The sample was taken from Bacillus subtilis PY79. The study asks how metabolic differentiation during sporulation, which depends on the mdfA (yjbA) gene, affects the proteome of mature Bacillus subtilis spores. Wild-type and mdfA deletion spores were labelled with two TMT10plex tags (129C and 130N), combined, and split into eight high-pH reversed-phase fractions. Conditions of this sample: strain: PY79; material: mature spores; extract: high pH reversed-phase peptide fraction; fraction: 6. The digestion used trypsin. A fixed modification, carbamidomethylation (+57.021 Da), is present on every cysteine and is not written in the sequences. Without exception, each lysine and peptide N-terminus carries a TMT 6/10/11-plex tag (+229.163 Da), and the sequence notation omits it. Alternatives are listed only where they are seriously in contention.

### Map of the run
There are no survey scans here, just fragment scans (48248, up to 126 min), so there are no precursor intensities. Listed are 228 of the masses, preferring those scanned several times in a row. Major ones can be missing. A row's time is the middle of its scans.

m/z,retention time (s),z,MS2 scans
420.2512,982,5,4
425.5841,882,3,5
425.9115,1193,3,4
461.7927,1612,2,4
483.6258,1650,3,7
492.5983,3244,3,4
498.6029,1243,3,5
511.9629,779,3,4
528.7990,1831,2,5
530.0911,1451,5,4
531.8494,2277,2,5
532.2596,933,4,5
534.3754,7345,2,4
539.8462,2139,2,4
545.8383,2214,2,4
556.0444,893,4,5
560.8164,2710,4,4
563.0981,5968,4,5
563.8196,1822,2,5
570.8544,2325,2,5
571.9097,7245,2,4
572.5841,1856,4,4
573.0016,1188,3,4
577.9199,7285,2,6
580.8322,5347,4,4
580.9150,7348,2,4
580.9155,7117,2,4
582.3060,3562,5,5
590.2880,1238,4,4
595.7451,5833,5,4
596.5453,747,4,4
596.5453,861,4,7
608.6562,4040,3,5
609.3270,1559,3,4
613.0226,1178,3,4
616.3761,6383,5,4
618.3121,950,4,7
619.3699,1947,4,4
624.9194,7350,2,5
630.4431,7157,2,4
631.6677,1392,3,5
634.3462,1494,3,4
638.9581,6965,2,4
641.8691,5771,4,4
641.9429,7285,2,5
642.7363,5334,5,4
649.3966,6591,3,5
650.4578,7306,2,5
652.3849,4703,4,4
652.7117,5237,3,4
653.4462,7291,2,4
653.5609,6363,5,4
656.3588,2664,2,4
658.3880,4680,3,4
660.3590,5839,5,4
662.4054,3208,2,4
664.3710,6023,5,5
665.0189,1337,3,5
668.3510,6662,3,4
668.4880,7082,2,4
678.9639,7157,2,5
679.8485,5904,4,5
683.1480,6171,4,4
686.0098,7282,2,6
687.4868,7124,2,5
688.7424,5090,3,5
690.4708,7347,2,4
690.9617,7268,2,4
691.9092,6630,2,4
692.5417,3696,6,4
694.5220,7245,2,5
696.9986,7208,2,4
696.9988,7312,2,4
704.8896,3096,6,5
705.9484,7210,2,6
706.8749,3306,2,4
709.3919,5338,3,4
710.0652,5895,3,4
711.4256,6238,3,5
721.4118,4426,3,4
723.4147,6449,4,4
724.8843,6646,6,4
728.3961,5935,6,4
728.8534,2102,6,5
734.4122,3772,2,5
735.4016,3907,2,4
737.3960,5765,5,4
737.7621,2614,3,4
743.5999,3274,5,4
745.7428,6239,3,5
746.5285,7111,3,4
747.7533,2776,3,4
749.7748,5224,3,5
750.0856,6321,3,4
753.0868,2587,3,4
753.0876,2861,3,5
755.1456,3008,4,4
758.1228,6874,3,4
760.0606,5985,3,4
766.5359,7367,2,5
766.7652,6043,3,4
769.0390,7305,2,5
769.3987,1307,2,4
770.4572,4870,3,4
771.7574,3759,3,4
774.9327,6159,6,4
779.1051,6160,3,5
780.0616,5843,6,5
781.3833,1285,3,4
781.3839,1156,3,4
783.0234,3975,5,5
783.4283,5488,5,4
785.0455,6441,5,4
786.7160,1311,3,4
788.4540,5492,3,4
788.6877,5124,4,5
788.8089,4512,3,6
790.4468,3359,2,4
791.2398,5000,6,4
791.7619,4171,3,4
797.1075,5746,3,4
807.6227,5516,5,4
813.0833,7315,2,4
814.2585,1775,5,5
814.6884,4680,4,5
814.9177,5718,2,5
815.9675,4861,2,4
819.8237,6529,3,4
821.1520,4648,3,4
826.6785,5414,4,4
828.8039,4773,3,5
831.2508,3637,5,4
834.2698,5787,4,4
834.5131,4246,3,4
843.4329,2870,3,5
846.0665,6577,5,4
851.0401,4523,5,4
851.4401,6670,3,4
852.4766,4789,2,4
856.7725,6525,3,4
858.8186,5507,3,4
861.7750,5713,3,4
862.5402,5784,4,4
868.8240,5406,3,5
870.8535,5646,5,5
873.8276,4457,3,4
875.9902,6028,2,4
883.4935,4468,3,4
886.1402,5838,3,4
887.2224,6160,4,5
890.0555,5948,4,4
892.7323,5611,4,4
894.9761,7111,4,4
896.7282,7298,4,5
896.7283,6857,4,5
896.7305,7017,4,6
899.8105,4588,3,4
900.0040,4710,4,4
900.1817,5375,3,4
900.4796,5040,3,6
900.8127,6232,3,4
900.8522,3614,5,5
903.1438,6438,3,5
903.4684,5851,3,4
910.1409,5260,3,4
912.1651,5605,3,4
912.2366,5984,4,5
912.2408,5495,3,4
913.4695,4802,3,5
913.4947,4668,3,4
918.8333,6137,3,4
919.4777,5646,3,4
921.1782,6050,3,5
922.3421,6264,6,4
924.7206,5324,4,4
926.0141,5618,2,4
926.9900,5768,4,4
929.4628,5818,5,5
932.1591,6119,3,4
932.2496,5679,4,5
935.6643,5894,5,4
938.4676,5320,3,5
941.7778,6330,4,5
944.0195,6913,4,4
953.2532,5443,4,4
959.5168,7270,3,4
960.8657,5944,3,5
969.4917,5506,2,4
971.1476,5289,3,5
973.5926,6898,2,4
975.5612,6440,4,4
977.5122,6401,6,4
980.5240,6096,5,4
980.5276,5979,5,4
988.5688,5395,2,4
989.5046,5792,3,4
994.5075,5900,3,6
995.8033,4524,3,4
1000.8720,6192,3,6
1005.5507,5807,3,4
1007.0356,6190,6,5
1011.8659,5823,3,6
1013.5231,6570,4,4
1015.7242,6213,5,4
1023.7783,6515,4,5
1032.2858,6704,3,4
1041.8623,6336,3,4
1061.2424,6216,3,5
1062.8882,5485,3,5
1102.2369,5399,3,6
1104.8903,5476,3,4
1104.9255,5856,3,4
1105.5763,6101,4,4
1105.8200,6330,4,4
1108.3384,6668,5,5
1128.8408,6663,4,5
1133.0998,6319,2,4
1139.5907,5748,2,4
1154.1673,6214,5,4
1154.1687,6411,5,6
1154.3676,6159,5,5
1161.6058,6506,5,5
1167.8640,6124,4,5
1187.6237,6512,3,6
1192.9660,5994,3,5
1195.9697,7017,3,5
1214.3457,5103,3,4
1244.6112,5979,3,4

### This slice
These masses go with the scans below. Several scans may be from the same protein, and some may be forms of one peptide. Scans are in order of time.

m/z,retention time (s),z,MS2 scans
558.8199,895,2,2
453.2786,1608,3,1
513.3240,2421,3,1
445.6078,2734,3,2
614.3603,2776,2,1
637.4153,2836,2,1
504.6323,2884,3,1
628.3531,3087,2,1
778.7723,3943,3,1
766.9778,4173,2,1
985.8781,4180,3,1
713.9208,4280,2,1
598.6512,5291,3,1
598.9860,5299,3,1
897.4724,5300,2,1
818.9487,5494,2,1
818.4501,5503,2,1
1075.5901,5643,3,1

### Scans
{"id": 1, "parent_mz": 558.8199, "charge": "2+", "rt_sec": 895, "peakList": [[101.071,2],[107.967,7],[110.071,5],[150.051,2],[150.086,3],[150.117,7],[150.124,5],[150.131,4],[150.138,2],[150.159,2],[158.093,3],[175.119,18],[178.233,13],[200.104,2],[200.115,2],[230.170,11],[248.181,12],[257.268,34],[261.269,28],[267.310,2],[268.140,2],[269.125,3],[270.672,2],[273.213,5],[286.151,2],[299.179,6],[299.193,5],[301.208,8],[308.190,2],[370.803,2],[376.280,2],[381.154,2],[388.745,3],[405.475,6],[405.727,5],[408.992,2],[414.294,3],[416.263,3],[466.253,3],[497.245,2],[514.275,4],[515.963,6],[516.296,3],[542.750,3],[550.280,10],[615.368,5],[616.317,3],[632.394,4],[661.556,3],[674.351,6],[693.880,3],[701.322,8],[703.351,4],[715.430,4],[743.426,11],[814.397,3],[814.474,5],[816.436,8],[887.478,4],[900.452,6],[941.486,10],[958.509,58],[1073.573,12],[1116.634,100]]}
Peak labels: y1 +R at 175.119, y6 at 616.317, y7 +S at 703.351, y8 +L at 816.436, b1 +A at 301.208, b2 +L at 414.294, b5 +SGG at 615.368, b6 +Q at 743.426, b7 +A at 814.474, y1-17 at 158.093, y2-17 at 286.151, a1 at 273.213, a6 at 715.430, precursor at 1116.634, imm Q at 101.071, tag ion at 230.170
Ranked matches:
- ALSGGQAQR 0.90
Source protein: Glutathione/L-cysteine transport system ATP-binding/permease protein CydC (cydC, P94366)

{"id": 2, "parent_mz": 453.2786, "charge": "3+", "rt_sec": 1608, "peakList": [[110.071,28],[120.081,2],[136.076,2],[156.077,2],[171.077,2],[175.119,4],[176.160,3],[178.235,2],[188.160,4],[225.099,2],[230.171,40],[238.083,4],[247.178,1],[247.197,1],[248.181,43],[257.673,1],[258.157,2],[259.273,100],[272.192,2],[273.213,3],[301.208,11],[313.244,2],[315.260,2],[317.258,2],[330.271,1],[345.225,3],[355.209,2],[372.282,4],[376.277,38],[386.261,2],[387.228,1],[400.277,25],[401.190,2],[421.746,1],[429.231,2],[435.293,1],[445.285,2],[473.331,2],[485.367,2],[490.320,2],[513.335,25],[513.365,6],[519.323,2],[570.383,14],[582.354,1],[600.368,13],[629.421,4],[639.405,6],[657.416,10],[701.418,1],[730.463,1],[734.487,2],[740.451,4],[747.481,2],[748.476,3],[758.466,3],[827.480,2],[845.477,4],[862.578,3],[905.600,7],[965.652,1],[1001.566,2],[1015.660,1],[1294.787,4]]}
Peak labels: y1 +K at 376.277, y2 +H at 513.335, y3 +S at 600.368, y4 +T at 701.418, b1 +A at 301.208, b2 +V at 400.277, b3 +I at 513.365, b4 +G at 570.383, b5 +S at 657.416, b6 +T at 758.466, y3-18 at 582.354, b5-18 at 639.405, b6-18 at 740.451, b7-18 at 827.480, a1 at 273.213, a2 at 372.282, a3 at 485.367, a5 at 629.421, internal SH at 225.099, imm H at 110.071, tag ion at 230.171
Ranked matches:
- AVIGSTSHK 0.99
Source protein: UDP-glucose 6-dehydrogenase TuaD (tuaD, O32271)

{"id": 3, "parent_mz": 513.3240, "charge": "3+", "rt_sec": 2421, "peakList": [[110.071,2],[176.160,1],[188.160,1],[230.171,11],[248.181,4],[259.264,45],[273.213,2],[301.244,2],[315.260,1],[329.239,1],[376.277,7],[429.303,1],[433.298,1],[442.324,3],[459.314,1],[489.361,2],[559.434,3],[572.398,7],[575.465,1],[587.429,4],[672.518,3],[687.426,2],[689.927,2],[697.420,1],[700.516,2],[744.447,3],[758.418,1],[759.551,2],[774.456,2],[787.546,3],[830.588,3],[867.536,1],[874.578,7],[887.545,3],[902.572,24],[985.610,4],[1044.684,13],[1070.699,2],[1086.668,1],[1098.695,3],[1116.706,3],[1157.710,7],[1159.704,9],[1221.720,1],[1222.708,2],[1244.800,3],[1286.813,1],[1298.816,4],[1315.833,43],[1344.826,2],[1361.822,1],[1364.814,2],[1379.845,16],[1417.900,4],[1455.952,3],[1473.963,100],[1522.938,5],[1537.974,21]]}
Peak labels: y1 +K at 376.277, y2 +I at 489.361, b1 +K at 587.429, b2 +L at 700.516, b3 +S at 787.546, b4 +D at 902.572, y3-64 at 572.398, y4-64 at 687.426, y5-64 at 774.456, y6-64 at 887.545, b5-64 at 985.610, b6-64 at 1098.695, a1 at 559.434, a2 at 672.518, a3 at 759.551, a4 at 874.578, tag ion at 230.171
Ranked matches:
- KLSDM(ox)IK 0.90
Source protein: Penicillin-binding protein 2A (pbpA, P54488)

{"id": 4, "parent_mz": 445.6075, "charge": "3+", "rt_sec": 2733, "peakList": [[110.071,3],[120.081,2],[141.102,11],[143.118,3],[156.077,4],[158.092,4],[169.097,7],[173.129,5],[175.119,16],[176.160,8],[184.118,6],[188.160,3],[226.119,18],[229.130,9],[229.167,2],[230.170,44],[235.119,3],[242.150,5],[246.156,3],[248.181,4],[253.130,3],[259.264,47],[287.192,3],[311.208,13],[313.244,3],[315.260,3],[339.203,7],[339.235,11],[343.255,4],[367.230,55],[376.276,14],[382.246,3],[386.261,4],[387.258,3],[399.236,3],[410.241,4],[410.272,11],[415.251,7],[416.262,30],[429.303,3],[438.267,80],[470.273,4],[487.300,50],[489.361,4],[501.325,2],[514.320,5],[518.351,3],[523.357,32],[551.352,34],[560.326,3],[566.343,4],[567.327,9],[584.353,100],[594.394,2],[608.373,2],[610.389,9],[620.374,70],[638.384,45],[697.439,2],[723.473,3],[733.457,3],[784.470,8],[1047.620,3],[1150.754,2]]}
Peak labels: y1 +R at 175.119, y2 +A at 246.156, y4 +GI at 416.262, y5 +A at 487.300, y6 +P at 584.353, y7 +I at 697.439, y8 +S at 784.470, b1 +H at 367.230, b1^2 at 184.118, b2 +A at 438.267, b3 +I at 551.352, b4 +S at 638.384, y1-17 at 158.092, y2-17 at 229.130, y4-17 at 399.236, y5-17 at 470.273, y6-17 at 567.327, b4-18 at 620.374, b5-18 at 733.457, a1 at 339.235, a2 at 410.272, a3 at 523.357, a4 at 610.389, internal PA-28 at 141.102, internal PA at 169.097, internal PAG at 226.119, internal AGI at 242.150, internal IPAG at 339.203, internal PAGIA at 410.241, imm H at 110.071, tag ion at 230.170
Ranked matches:
- HAISIPAGIAR 0.99
Source protein: Undecaprenyl phosphate transporter A (uptA, O31823)

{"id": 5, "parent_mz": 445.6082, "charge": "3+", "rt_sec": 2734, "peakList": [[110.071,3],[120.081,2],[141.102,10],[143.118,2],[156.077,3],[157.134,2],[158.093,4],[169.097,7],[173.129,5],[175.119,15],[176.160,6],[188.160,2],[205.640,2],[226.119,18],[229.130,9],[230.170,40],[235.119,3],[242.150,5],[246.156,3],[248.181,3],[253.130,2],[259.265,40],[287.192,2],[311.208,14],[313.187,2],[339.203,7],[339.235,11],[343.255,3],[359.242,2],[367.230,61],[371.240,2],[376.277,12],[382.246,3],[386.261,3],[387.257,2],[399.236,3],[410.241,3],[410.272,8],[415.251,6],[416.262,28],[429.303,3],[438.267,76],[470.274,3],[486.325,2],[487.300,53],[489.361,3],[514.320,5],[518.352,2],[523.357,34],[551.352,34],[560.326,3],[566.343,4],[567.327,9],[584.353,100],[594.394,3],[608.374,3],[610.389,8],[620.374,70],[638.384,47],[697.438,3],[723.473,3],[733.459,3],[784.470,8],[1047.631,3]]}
The same precursor as scan 4 and at about the same time. Recurring here: scan 4's b4, y1, y2, y4, y5, y6, y7 and y8.
Peak labels: y1 +R at 175.119, y2 +A at 246.156, y3 +I at 359.242, y4 +G at 416.262, y5 +A at 487.300, y6 +P at 584.353, y7 +I at 697.438, y8 +S at 784.470, b1 +H at 367.230, b2 +A at 438.267, b3 +I at 551.352, b4 +S at 638.384, y1-17 at 158.093, y2-17 at 229.130, y4-17 at 399.236, y5-17 at 470.274, y6-17 at 567.327, b4-18 at 620.374, b5-18 at 733.459, a1 at 339.235, a2 at 410.272, a3 at 523.357, a4 at 610.389, internal PA-28 at 141.102, internal PA at 169.097, internal PAG at 226.119, internal AGI at 242.150, internal AGIA at 313.187, internal IPAG at 339.203, internal PAGIA at 410.241, imm H at 110.071, tag ion at 230.170
Ranked matches:
- HAISIPAGIAR 0.99
Source protein: Undecaprenyl phosphate transporter A (uptA, O31823)

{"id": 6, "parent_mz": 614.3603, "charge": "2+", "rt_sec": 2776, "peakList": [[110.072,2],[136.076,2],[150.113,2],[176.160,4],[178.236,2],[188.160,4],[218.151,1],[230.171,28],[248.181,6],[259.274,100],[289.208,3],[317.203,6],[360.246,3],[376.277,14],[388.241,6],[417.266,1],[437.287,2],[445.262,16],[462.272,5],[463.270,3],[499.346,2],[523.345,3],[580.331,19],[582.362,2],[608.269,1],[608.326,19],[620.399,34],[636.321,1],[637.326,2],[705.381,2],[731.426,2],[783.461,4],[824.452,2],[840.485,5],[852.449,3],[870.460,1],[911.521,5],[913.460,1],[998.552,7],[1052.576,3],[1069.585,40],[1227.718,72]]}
Peak labels: y1 +K at 376.277, y2 +F at 523.345, y3 +P at 620.399, y4 +Y at 783.461, y5 +G at 840.485, y6 +A at 911.521, b1 +S at 317.203, b2 +A at 388.241, b3 +G at 445.262, b4 +Y at 608.326, b5 +P at 705.381, b6 +F at 852.449, a1 at 289.208, a2 at 360.246, a3 at 417.266, a4 at 580.331, a6 at 824.452, precursor at 1227.718, imm Y at 136.076, tag ion at 230.171
Ranked matches:
- SAGYPFK 0.99
Source protein: UDP-glucose 6-dehydrogenase TuaD (tuaD, O32271)

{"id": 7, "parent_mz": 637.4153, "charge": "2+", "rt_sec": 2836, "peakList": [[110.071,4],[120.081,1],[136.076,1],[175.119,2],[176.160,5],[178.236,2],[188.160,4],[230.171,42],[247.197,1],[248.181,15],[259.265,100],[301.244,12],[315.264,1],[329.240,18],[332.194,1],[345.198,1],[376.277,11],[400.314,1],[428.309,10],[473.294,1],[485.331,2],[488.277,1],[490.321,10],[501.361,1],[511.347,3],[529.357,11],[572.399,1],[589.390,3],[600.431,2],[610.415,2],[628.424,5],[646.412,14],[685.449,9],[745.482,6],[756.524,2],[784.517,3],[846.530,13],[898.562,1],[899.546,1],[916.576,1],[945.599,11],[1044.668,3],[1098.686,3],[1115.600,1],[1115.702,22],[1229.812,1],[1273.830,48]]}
Peak labels: y1 +K at 376.277, y2 +N at 490.321, y3 +V at 589.390, y4 +G at 646.412, y5 +V at 745.482, y6 +T at 846.530, y7 +V at 945.599, b1 +V at 329.240, b2 +V at 428.309, b3 +T at 529.357, b4 +V at 628.424, b5 +G at 685.449, b6 +V at 784.517, b7 +N at 898.562, b3-18 at 511.347, b4-18 at 610.415, a1 at 301.244, a2 at 400.314, a3 at 501.361, a4 at 600.431, a6 at 756.524, precursor at 1273.830, tag ion at 230.171
Ranked matches:
- VVTVGVNK 0.99
Source protein: Uncharacterized protease YoaZ (yoaZ, O34947)

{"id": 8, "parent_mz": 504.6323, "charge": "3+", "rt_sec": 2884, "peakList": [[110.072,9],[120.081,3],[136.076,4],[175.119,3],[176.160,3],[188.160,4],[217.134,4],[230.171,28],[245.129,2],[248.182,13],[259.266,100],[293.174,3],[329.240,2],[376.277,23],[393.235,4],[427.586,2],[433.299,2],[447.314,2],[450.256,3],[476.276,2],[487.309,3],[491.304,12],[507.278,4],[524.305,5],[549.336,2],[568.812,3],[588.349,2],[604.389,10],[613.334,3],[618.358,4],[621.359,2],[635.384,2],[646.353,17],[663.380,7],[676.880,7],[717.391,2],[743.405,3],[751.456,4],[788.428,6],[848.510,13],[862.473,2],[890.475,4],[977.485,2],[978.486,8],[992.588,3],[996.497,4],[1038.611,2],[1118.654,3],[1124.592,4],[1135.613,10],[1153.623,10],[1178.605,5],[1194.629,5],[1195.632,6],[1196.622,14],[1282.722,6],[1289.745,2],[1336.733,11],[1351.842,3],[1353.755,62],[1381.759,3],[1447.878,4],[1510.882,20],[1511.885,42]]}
Peak labels: y1 +K at 376.277, y2 +D at 491.304, y3 +L at 604.389, y4 +F at 751.456, y5 +P at 848.510, y8 +GGR at 1118.654, b1 +Y at 393.235, b2 +G at 450.256, b3 +G at 507.278, b4 +R at 663.380, b8 at 1135.613, b4-17 at 646.353, b5-17 at 743.405, b6-17 at 890.475, a4 at 635.384, precursor at 1510.882, imm F at 120.081, imm Y at 136.076, tag ion at 230.171, precursor M+1 at 1511.885
Ranked matches:
- YGGRPFLDK as its M+1 isotope 0.99
Source protein: Undecaprenyl phosphate transporter A (uptA, O31823)

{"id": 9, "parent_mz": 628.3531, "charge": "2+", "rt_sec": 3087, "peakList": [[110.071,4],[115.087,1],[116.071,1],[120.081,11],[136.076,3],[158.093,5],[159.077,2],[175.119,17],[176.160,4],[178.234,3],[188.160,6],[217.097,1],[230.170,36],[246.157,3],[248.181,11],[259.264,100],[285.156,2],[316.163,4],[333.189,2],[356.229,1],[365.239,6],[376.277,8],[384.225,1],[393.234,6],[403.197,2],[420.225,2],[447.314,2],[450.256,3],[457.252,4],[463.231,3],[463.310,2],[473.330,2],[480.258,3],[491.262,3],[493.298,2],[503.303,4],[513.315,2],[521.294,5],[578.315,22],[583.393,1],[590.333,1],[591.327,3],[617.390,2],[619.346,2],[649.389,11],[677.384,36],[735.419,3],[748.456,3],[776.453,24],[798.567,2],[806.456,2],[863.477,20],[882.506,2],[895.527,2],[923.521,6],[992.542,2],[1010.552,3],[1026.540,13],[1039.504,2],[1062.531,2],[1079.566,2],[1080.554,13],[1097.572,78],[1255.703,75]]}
Peak labels: y1 +R at 175.119, y2 +A at 246.157, y3 +S at 333.189, y4 +F at 480.258, y7 +GVV at 735.419, y8 +A at 806.456, y9 +G at 863.477, b1 +Y at 393.234, b2 +G at 450.256, b3 +A at 521.294, b4 +G at 578.315, b5 +V at 677.384, b6 +V at 776.453, b7 +F at 923.521, b8 +S at 1010.552, y1-17 at 158.093, y3-17 at 316.163, y4-17 at 463.231, b8-18 at 992.542, a1 at 365.239, a3 at 493.298, a5 at 649.389, a6 at 748.456, a7 at 895.527, precursor-18^2 at 619.346, precursor at 1255.703, internal GAGV at 285.156, imm F at 120.081, imm Y at 136.076, tag ion at 230.170
Ranked matches:
- YGAGVVFSAR 0.99
Source protein: Undecaprenyl phosphate transporter A (uptA, O31823)

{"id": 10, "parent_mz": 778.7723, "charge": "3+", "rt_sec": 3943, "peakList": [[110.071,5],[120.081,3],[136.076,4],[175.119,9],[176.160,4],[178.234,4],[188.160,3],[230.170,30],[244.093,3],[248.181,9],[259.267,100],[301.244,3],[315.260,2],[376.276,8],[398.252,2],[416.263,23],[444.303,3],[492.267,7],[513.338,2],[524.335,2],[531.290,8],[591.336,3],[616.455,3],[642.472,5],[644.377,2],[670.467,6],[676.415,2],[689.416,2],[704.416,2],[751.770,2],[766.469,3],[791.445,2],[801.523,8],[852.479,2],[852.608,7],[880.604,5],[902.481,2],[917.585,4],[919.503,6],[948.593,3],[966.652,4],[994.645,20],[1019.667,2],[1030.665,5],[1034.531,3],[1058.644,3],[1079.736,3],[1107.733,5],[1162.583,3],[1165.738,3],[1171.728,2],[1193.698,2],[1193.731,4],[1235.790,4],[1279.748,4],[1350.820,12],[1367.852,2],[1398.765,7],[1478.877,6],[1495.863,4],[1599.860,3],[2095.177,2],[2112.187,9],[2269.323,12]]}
Peak labels: y1 +R at 175.119, y3 +QI at 416.263, y4 +N(deam) at 531.290, y5 +L at 644.377, y6 +F at 791.445, y7 +Q at 919.503, y8 +D at 1034.531, y9 +Q at 1162.583, y13 at 1599.860, b5 at 1058.644, b6 +I at 1171.728, y3-18 at 398.252, y7-17 at 902.481, b2-64 at 670.467, b4-64 at 880.604, b5-64 at 994.645, b6-64 at 1107.733, b7-64 at 1235.790, b8-64 at 1350.820, b9-64 at 1478.877, imm F at 120.081, tag ion at 230.170
Ranked matches:
- M(ox)KPINIQDQFLN(deam)QIR as its M+1 isotope 0.90
Source protein: RNA-binding protein Hfq (hfq, O31796)

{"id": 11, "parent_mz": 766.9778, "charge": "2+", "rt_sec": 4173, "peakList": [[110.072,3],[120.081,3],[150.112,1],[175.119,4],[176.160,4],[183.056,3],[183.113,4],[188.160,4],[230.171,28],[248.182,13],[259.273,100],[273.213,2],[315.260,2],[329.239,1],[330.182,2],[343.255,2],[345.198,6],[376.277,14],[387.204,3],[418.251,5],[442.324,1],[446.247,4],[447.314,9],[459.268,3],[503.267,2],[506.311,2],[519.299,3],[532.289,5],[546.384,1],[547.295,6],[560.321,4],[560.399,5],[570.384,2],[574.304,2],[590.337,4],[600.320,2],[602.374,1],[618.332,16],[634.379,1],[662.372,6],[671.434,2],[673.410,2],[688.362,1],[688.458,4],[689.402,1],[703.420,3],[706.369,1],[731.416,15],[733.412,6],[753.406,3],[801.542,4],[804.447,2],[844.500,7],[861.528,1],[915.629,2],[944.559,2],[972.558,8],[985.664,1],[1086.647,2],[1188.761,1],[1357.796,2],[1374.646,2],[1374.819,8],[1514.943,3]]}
Peak labels: y1 +K at 376.277, y2 +A at 447.314, y3 +I at 560.399, y4 +Q at 688.458, y5 +L at 801.542, y7 +AL at 985.664, b1 +D at 345.198, b2 +T at 446.247, b3 +T at 547.295, b4 +A at 618.332, b5 +L at 731.416, b6 +L at 844.500, b7 +Q at 972.558, y4-17 at 671.434, b4-18 at 600.320, a2 at 418.251, a3 at 519.299, a4 at 590.337, a5 at 703.420, a7 at 944.559, tag ion at 230.171
Ranked matches:
- DTTALLQIAK as its M+1 isotope 0.99
Source protein: UDP-glucose 6-dehydrogenase TuaD (tuaD, O32271)

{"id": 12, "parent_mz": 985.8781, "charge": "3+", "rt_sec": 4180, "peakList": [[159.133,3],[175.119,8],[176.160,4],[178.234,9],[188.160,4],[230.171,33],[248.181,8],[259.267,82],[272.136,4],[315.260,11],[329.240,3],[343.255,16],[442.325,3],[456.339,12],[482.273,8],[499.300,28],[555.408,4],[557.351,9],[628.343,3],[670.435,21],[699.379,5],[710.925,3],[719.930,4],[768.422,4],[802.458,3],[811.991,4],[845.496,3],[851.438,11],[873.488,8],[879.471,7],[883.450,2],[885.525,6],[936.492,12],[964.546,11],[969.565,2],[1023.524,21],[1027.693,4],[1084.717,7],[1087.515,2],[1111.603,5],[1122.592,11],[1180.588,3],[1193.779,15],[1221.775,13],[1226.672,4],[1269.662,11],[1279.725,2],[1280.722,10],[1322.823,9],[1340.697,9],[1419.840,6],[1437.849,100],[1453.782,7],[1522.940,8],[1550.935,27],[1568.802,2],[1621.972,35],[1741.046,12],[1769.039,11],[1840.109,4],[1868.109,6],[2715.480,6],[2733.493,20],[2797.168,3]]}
Peak labels: nothing assigned
Ranked matches: unidentified
Part of the spectrum fits: LLVDKGHTDIAFVSGPM(ox)AEPINR [z=3] - y1 at 175.119, b2 at 456.339, y4 at 499.300, b3 at 555.408, y5 at 628.343, b4 at 670.435, y6 at 699.379, b5 at 1027.693, b6 at 1084.717, y10 at 1087.515, b7 at 1221.775, b8 at 1322.823, b9 at 1437.849, b10 at 1550.935, b11 at 1621.972, b12 at 1769.039, b13 at 1868.109

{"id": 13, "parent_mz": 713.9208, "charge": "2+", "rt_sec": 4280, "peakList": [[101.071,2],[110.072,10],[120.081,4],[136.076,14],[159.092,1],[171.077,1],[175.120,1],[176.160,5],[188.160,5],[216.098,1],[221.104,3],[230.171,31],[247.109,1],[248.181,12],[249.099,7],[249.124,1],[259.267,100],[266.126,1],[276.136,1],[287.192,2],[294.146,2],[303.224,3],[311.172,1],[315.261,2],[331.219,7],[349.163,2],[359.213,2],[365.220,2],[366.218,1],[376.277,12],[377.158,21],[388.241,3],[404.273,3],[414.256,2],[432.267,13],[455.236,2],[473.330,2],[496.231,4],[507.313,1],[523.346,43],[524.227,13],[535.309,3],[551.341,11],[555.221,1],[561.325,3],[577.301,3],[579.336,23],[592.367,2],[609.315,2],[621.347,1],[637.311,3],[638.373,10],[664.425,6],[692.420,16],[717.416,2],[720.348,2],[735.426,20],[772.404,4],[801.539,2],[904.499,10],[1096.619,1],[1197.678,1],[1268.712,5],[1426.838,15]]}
Peak labels: y1 +K at 376.277, y2 +F at 523.346, y3 +N(deam) at 638.373, y4 +P at 735.426, y7 +TFL at 1096.619, b1 +T at 331.219, b2 +T at 432.267, b3 +F at 579.336, b4 +L at 692.420, b6 +PN(deam) at 904.499, y3-17 at 621.347, y4-18 at 717.416, b2-18 at 414.256, b3-18 at 561.325, a1 at 303.224, a2 at 404.273, a3 at 551.341, a4 at 664.425, precursor at 1426.838, imm F at 120.081, tag ion at 230.171
Ranked matches:
- TTFLPN(deam)FK 0.99
Source protein: scyllo-inositol 2-dehydrogenase (NADP(+)) IolU (iolU, O05265)

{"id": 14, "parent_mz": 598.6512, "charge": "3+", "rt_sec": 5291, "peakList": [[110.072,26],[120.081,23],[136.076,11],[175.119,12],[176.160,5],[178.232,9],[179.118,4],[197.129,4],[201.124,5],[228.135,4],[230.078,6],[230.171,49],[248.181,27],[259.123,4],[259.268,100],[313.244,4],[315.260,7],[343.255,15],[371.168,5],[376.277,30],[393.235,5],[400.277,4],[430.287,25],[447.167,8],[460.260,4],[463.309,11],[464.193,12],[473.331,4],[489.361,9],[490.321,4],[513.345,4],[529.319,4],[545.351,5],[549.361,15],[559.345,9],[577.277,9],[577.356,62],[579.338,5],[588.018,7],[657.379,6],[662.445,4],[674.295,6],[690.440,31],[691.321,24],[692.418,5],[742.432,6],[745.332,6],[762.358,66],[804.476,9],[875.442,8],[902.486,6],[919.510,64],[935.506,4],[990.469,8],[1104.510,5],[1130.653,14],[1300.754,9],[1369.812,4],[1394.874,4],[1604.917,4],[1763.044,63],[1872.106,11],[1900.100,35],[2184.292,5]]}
Peak labels: y1 +R at 175.119, y3 +CE at 464.193, y4 +I at 577.277, y5 +N at 691.321, y6 +A at 762.358, y7 +I at 875.442, y8 +D at 990.469, y9 +N at 1104.510, b1 +I at 343.255, b2 +S at 430.287, b3 +F at 577.356, b4 +I at 690.440, b5 +N at 804.476, b6 +D at 919.510, y3-17 at 447.167, y5-17 at 674.295, y6-17 at 745.332, b3-18 at 559.345, b6-17 at 902.486, a1 at 315.260, a3 at 549.361, a4 at 662.445, internal IN at 228.135, internal ND at 230.078, imm F at 120.081, tag ion at 230.171
Ranked matches:
- ISFINDIANICER 0.99
Source protein: UDP-glucose 6-dehydrogenase TuaD (tuaD, O32271)

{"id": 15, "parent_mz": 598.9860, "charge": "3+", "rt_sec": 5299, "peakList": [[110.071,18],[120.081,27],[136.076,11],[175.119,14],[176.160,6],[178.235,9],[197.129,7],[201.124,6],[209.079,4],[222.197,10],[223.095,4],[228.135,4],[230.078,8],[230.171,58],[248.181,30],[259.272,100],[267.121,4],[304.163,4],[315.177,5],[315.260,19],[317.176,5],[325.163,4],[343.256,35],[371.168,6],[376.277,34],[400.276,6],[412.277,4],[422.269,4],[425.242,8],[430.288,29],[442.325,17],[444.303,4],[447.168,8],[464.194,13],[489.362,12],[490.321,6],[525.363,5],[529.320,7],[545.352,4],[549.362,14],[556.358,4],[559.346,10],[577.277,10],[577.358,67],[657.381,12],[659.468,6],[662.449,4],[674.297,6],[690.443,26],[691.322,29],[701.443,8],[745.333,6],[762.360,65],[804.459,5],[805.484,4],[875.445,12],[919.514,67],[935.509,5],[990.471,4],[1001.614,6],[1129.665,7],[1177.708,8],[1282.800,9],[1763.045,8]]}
Peak labels: y1 +R at 175.119, y2 +E at 304.163, y3 +C at 464.194, y4 +I at 577.277, y5 +N at 691.322, y6 +A at 762.360, y7 +I at 875.445, y8 +D at 990.471, b1 +I at 343.256, b2 +S at 430.288, b3 +F at 577.358, b4 +I at 690.443, b6 +ND at 919.514, y3-17 at 447.168, y5-17 at 674.297, y6-17 at 745.333, b2-18 at 412.277, b3-18 at 559.346, a1 at 315.260, a3 at 549.362, a4 at 662.449, internal IN at 228.135, internal ND at 230.078, imm F at 120.081, tag ion at 230.171
Ranked matches:
- ISFINDIANICER as its M+1 isotope 0.99
Source protein: UDP-glucose 6-dehydrogenase TuaD (tuaD, O32271)

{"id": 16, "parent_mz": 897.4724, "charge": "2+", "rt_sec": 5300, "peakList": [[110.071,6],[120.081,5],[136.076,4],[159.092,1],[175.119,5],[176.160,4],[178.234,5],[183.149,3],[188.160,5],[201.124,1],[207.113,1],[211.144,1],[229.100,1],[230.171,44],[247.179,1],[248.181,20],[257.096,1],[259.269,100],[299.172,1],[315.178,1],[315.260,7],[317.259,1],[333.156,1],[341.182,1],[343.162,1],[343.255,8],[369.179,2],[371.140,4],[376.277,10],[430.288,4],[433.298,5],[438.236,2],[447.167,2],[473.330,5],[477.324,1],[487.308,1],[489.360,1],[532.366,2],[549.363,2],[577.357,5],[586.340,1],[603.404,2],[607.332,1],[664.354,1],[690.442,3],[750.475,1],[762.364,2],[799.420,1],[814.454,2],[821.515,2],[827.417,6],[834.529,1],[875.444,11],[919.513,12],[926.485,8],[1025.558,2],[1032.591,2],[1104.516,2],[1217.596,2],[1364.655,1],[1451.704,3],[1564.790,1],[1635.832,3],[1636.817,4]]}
Same neutral mass as scan 14, at another charge and at about the same time. The peaks in common include scan 14's b2, b3, b4, b6, y1, y6, y7 and y9.
Peak labels: y1 +R at 175.119, y6 at 762.364, y7 +I at 875.444, y9 +ND at 1104.516, y10 +I at 1217.596, y12 +SF at 1451.704, b1 +I at 343.255, b2 +S at 430.288, b3 +F at 577.357, b4 +I at 690.442, b6 +ND at 919.513, b7 +I at 1032.591, y3-17 at 447.167, a1 at 315.260, a3 at 549.363, internal IAN at 299.172, internal IND at 343.162, imm F at 120.081, tag ion at 230.171
Ranked matches:
- ISFINDIANICER 0.99
Source protein: UDP-glucose 6-dehydrogenase TuaD (tuaD, O32271)

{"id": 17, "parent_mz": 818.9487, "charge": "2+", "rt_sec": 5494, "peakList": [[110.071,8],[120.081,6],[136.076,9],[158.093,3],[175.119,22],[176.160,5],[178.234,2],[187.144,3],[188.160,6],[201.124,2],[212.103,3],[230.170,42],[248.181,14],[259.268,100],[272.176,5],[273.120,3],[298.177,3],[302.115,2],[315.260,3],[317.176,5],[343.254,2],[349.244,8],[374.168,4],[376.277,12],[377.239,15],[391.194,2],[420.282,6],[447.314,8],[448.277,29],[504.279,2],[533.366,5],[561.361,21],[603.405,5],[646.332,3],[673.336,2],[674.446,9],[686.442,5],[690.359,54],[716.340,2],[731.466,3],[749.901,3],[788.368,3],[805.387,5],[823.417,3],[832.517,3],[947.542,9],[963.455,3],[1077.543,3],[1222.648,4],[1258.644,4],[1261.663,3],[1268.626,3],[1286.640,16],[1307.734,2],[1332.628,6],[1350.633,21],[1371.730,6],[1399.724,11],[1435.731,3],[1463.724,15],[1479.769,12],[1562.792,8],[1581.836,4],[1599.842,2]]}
Peak labels: y1 +R at 175.119, y3 +TD at 391.194, y4 +I at 504.279, y5 +W at 690.359, y6 +N(deam) at 805.387, y8 +GT at 963.455, b1 +F at 377.239, b2 +A at 448.277, b3 +I at 561.361, b4 +I at 674.446, b5 +G at 731.466, b6 +T at 832.517, b7 +N(deam) at 947.542, y1-17 at 158.093, y2-17 at 273.120, y3-17 at 374.168, y5-17 at 673.336, a1 at 349.244, a2 at 420.282, a3 at 533.366, imm F at 120.081, tag ion at 230.170
Ranked matches:
- FAIIGTN(deam)WITDR 0.99
Source protein: scyllo-inositol 2-dehydrogenase (NADP(+)) IolU (iolU, O05265)

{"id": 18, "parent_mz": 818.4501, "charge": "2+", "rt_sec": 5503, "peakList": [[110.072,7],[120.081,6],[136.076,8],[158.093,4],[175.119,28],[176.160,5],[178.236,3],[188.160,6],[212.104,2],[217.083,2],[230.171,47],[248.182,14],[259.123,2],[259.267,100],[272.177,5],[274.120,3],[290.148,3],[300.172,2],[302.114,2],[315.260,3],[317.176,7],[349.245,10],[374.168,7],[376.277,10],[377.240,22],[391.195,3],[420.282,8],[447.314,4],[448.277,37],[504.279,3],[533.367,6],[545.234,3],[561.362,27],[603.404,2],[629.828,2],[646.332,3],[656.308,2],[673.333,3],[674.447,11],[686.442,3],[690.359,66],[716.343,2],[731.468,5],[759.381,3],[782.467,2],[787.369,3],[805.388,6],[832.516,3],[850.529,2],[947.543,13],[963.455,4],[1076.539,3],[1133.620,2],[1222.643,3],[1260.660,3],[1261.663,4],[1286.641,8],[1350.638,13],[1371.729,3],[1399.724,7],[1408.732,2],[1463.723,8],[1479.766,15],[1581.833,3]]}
Against scan 17, the neutral mass is about 1.00 Da lighter. The peaks in common include that scan's b3, b4, b5, b6, y1, y3, y4 and y5.
Peak labels: y1 +R at 175.119, y2 +D at 290.148, y3 +T at 391.195, y4 +I at 504.279, y5 +W at 690.359, b1 +F at 377.240, b2 +A at 448.277, b3 +I at 561.362, b4 +I at 674.447, b5 +G at 731.468, b6 +T at 832.516, y1-17 at 158.093, y3-17 at 374.168, y5-17 at 673.333, y6-17 at 787.369, a1 at 349.245, a2 at 420.282, a3 at 533.367, internal TD at 217.083, internal WI-28 at 272.177, internal WI at 300.172, imm F at 120.081, tag ion at 230.171
Ranked matches:
- FAIIGTNWITDR 0.90
Source protein: scyllo-inositol 2-dehydrogenase (NADP(+)) IolU (iolU, O05265)

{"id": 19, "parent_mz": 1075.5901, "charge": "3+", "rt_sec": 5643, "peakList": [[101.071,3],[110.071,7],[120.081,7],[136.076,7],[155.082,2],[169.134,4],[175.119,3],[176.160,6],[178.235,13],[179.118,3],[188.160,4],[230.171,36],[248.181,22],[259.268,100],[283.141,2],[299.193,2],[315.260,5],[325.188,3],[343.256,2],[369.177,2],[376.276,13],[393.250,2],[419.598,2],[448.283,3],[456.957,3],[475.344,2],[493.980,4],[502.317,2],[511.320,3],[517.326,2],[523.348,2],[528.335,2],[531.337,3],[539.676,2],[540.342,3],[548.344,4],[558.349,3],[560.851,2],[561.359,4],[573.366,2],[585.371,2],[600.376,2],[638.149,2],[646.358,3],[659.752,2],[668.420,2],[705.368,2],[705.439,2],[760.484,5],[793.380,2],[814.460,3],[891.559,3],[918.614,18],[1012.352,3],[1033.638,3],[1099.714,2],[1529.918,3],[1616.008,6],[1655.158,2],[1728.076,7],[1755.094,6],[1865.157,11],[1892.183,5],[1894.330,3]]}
Peak labels: nothing assigned
Ranked matches: unknown

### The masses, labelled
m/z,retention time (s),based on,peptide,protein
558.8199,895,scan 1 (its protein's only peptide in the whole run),ALSGGQAQR,cydC (rests on one peptide)
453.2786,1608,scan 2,AVIGSTSHK,tuaD
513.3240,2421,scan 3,KLSDM(ox)IK,pbpA
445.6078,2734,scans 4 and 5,HAISIPAGIAR,uptA
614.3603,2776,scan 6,SAGYPFK,tuaD
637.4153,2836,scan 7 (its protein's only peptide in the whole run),VVTVGVNK,yoaZ (rests on one peptide)
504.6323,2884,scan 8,YGGRPFLDK as its M+1 isotope,uptA
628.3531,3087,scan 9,YGAGVVFSAR,uptA
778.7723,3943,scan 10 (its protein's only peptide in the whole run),M(ox)KPINIQDQFLN(deam)QIR as its M+1 isotope,hfq (rests on one peptide)
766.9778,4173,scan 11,DTTALLQIAK as its M+1 isotope,tuaD
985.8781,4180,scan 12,unknown,-
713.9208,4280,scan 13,TTFLPN(deam)FK,iolU
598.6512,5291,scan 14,ISFINDIANICER,tuaD
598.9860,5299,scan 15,ISFINDIANICER as its M+1 isotope,tuaD
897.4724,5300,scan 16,ISFINDIANICER,tuaD
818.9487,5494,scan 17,FAIIGTN(deam)WITDR,iolU
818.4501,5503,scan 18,FAIIGTNWITDR,iolU
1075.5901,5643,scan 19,unknown,-

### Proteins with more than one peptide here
- Scans 2, 6, 11, 14, 15 and 16: 4 peptides of UDP-glucose 6-dehydrogenase TuaD (tuaD, O32271). These scans cover residues 169-177, 216-228 and 265-281 of its 461 residues.
- Scans 4, 5, 8 and 9: 3 peptides of Undecaprenyl phosphate transporter A (uptA, O31823). These scans cover residues 73-81, 103-112 and 119-129 of its 198 residues.
- Scans 13, 17 and 18: 2 peptides of scyllo-inositol 2-dehydrogenase (NADP(+)) IolU (iolU, O05265). These scans cover residues 4-15 and 123-130 of its 328 residues.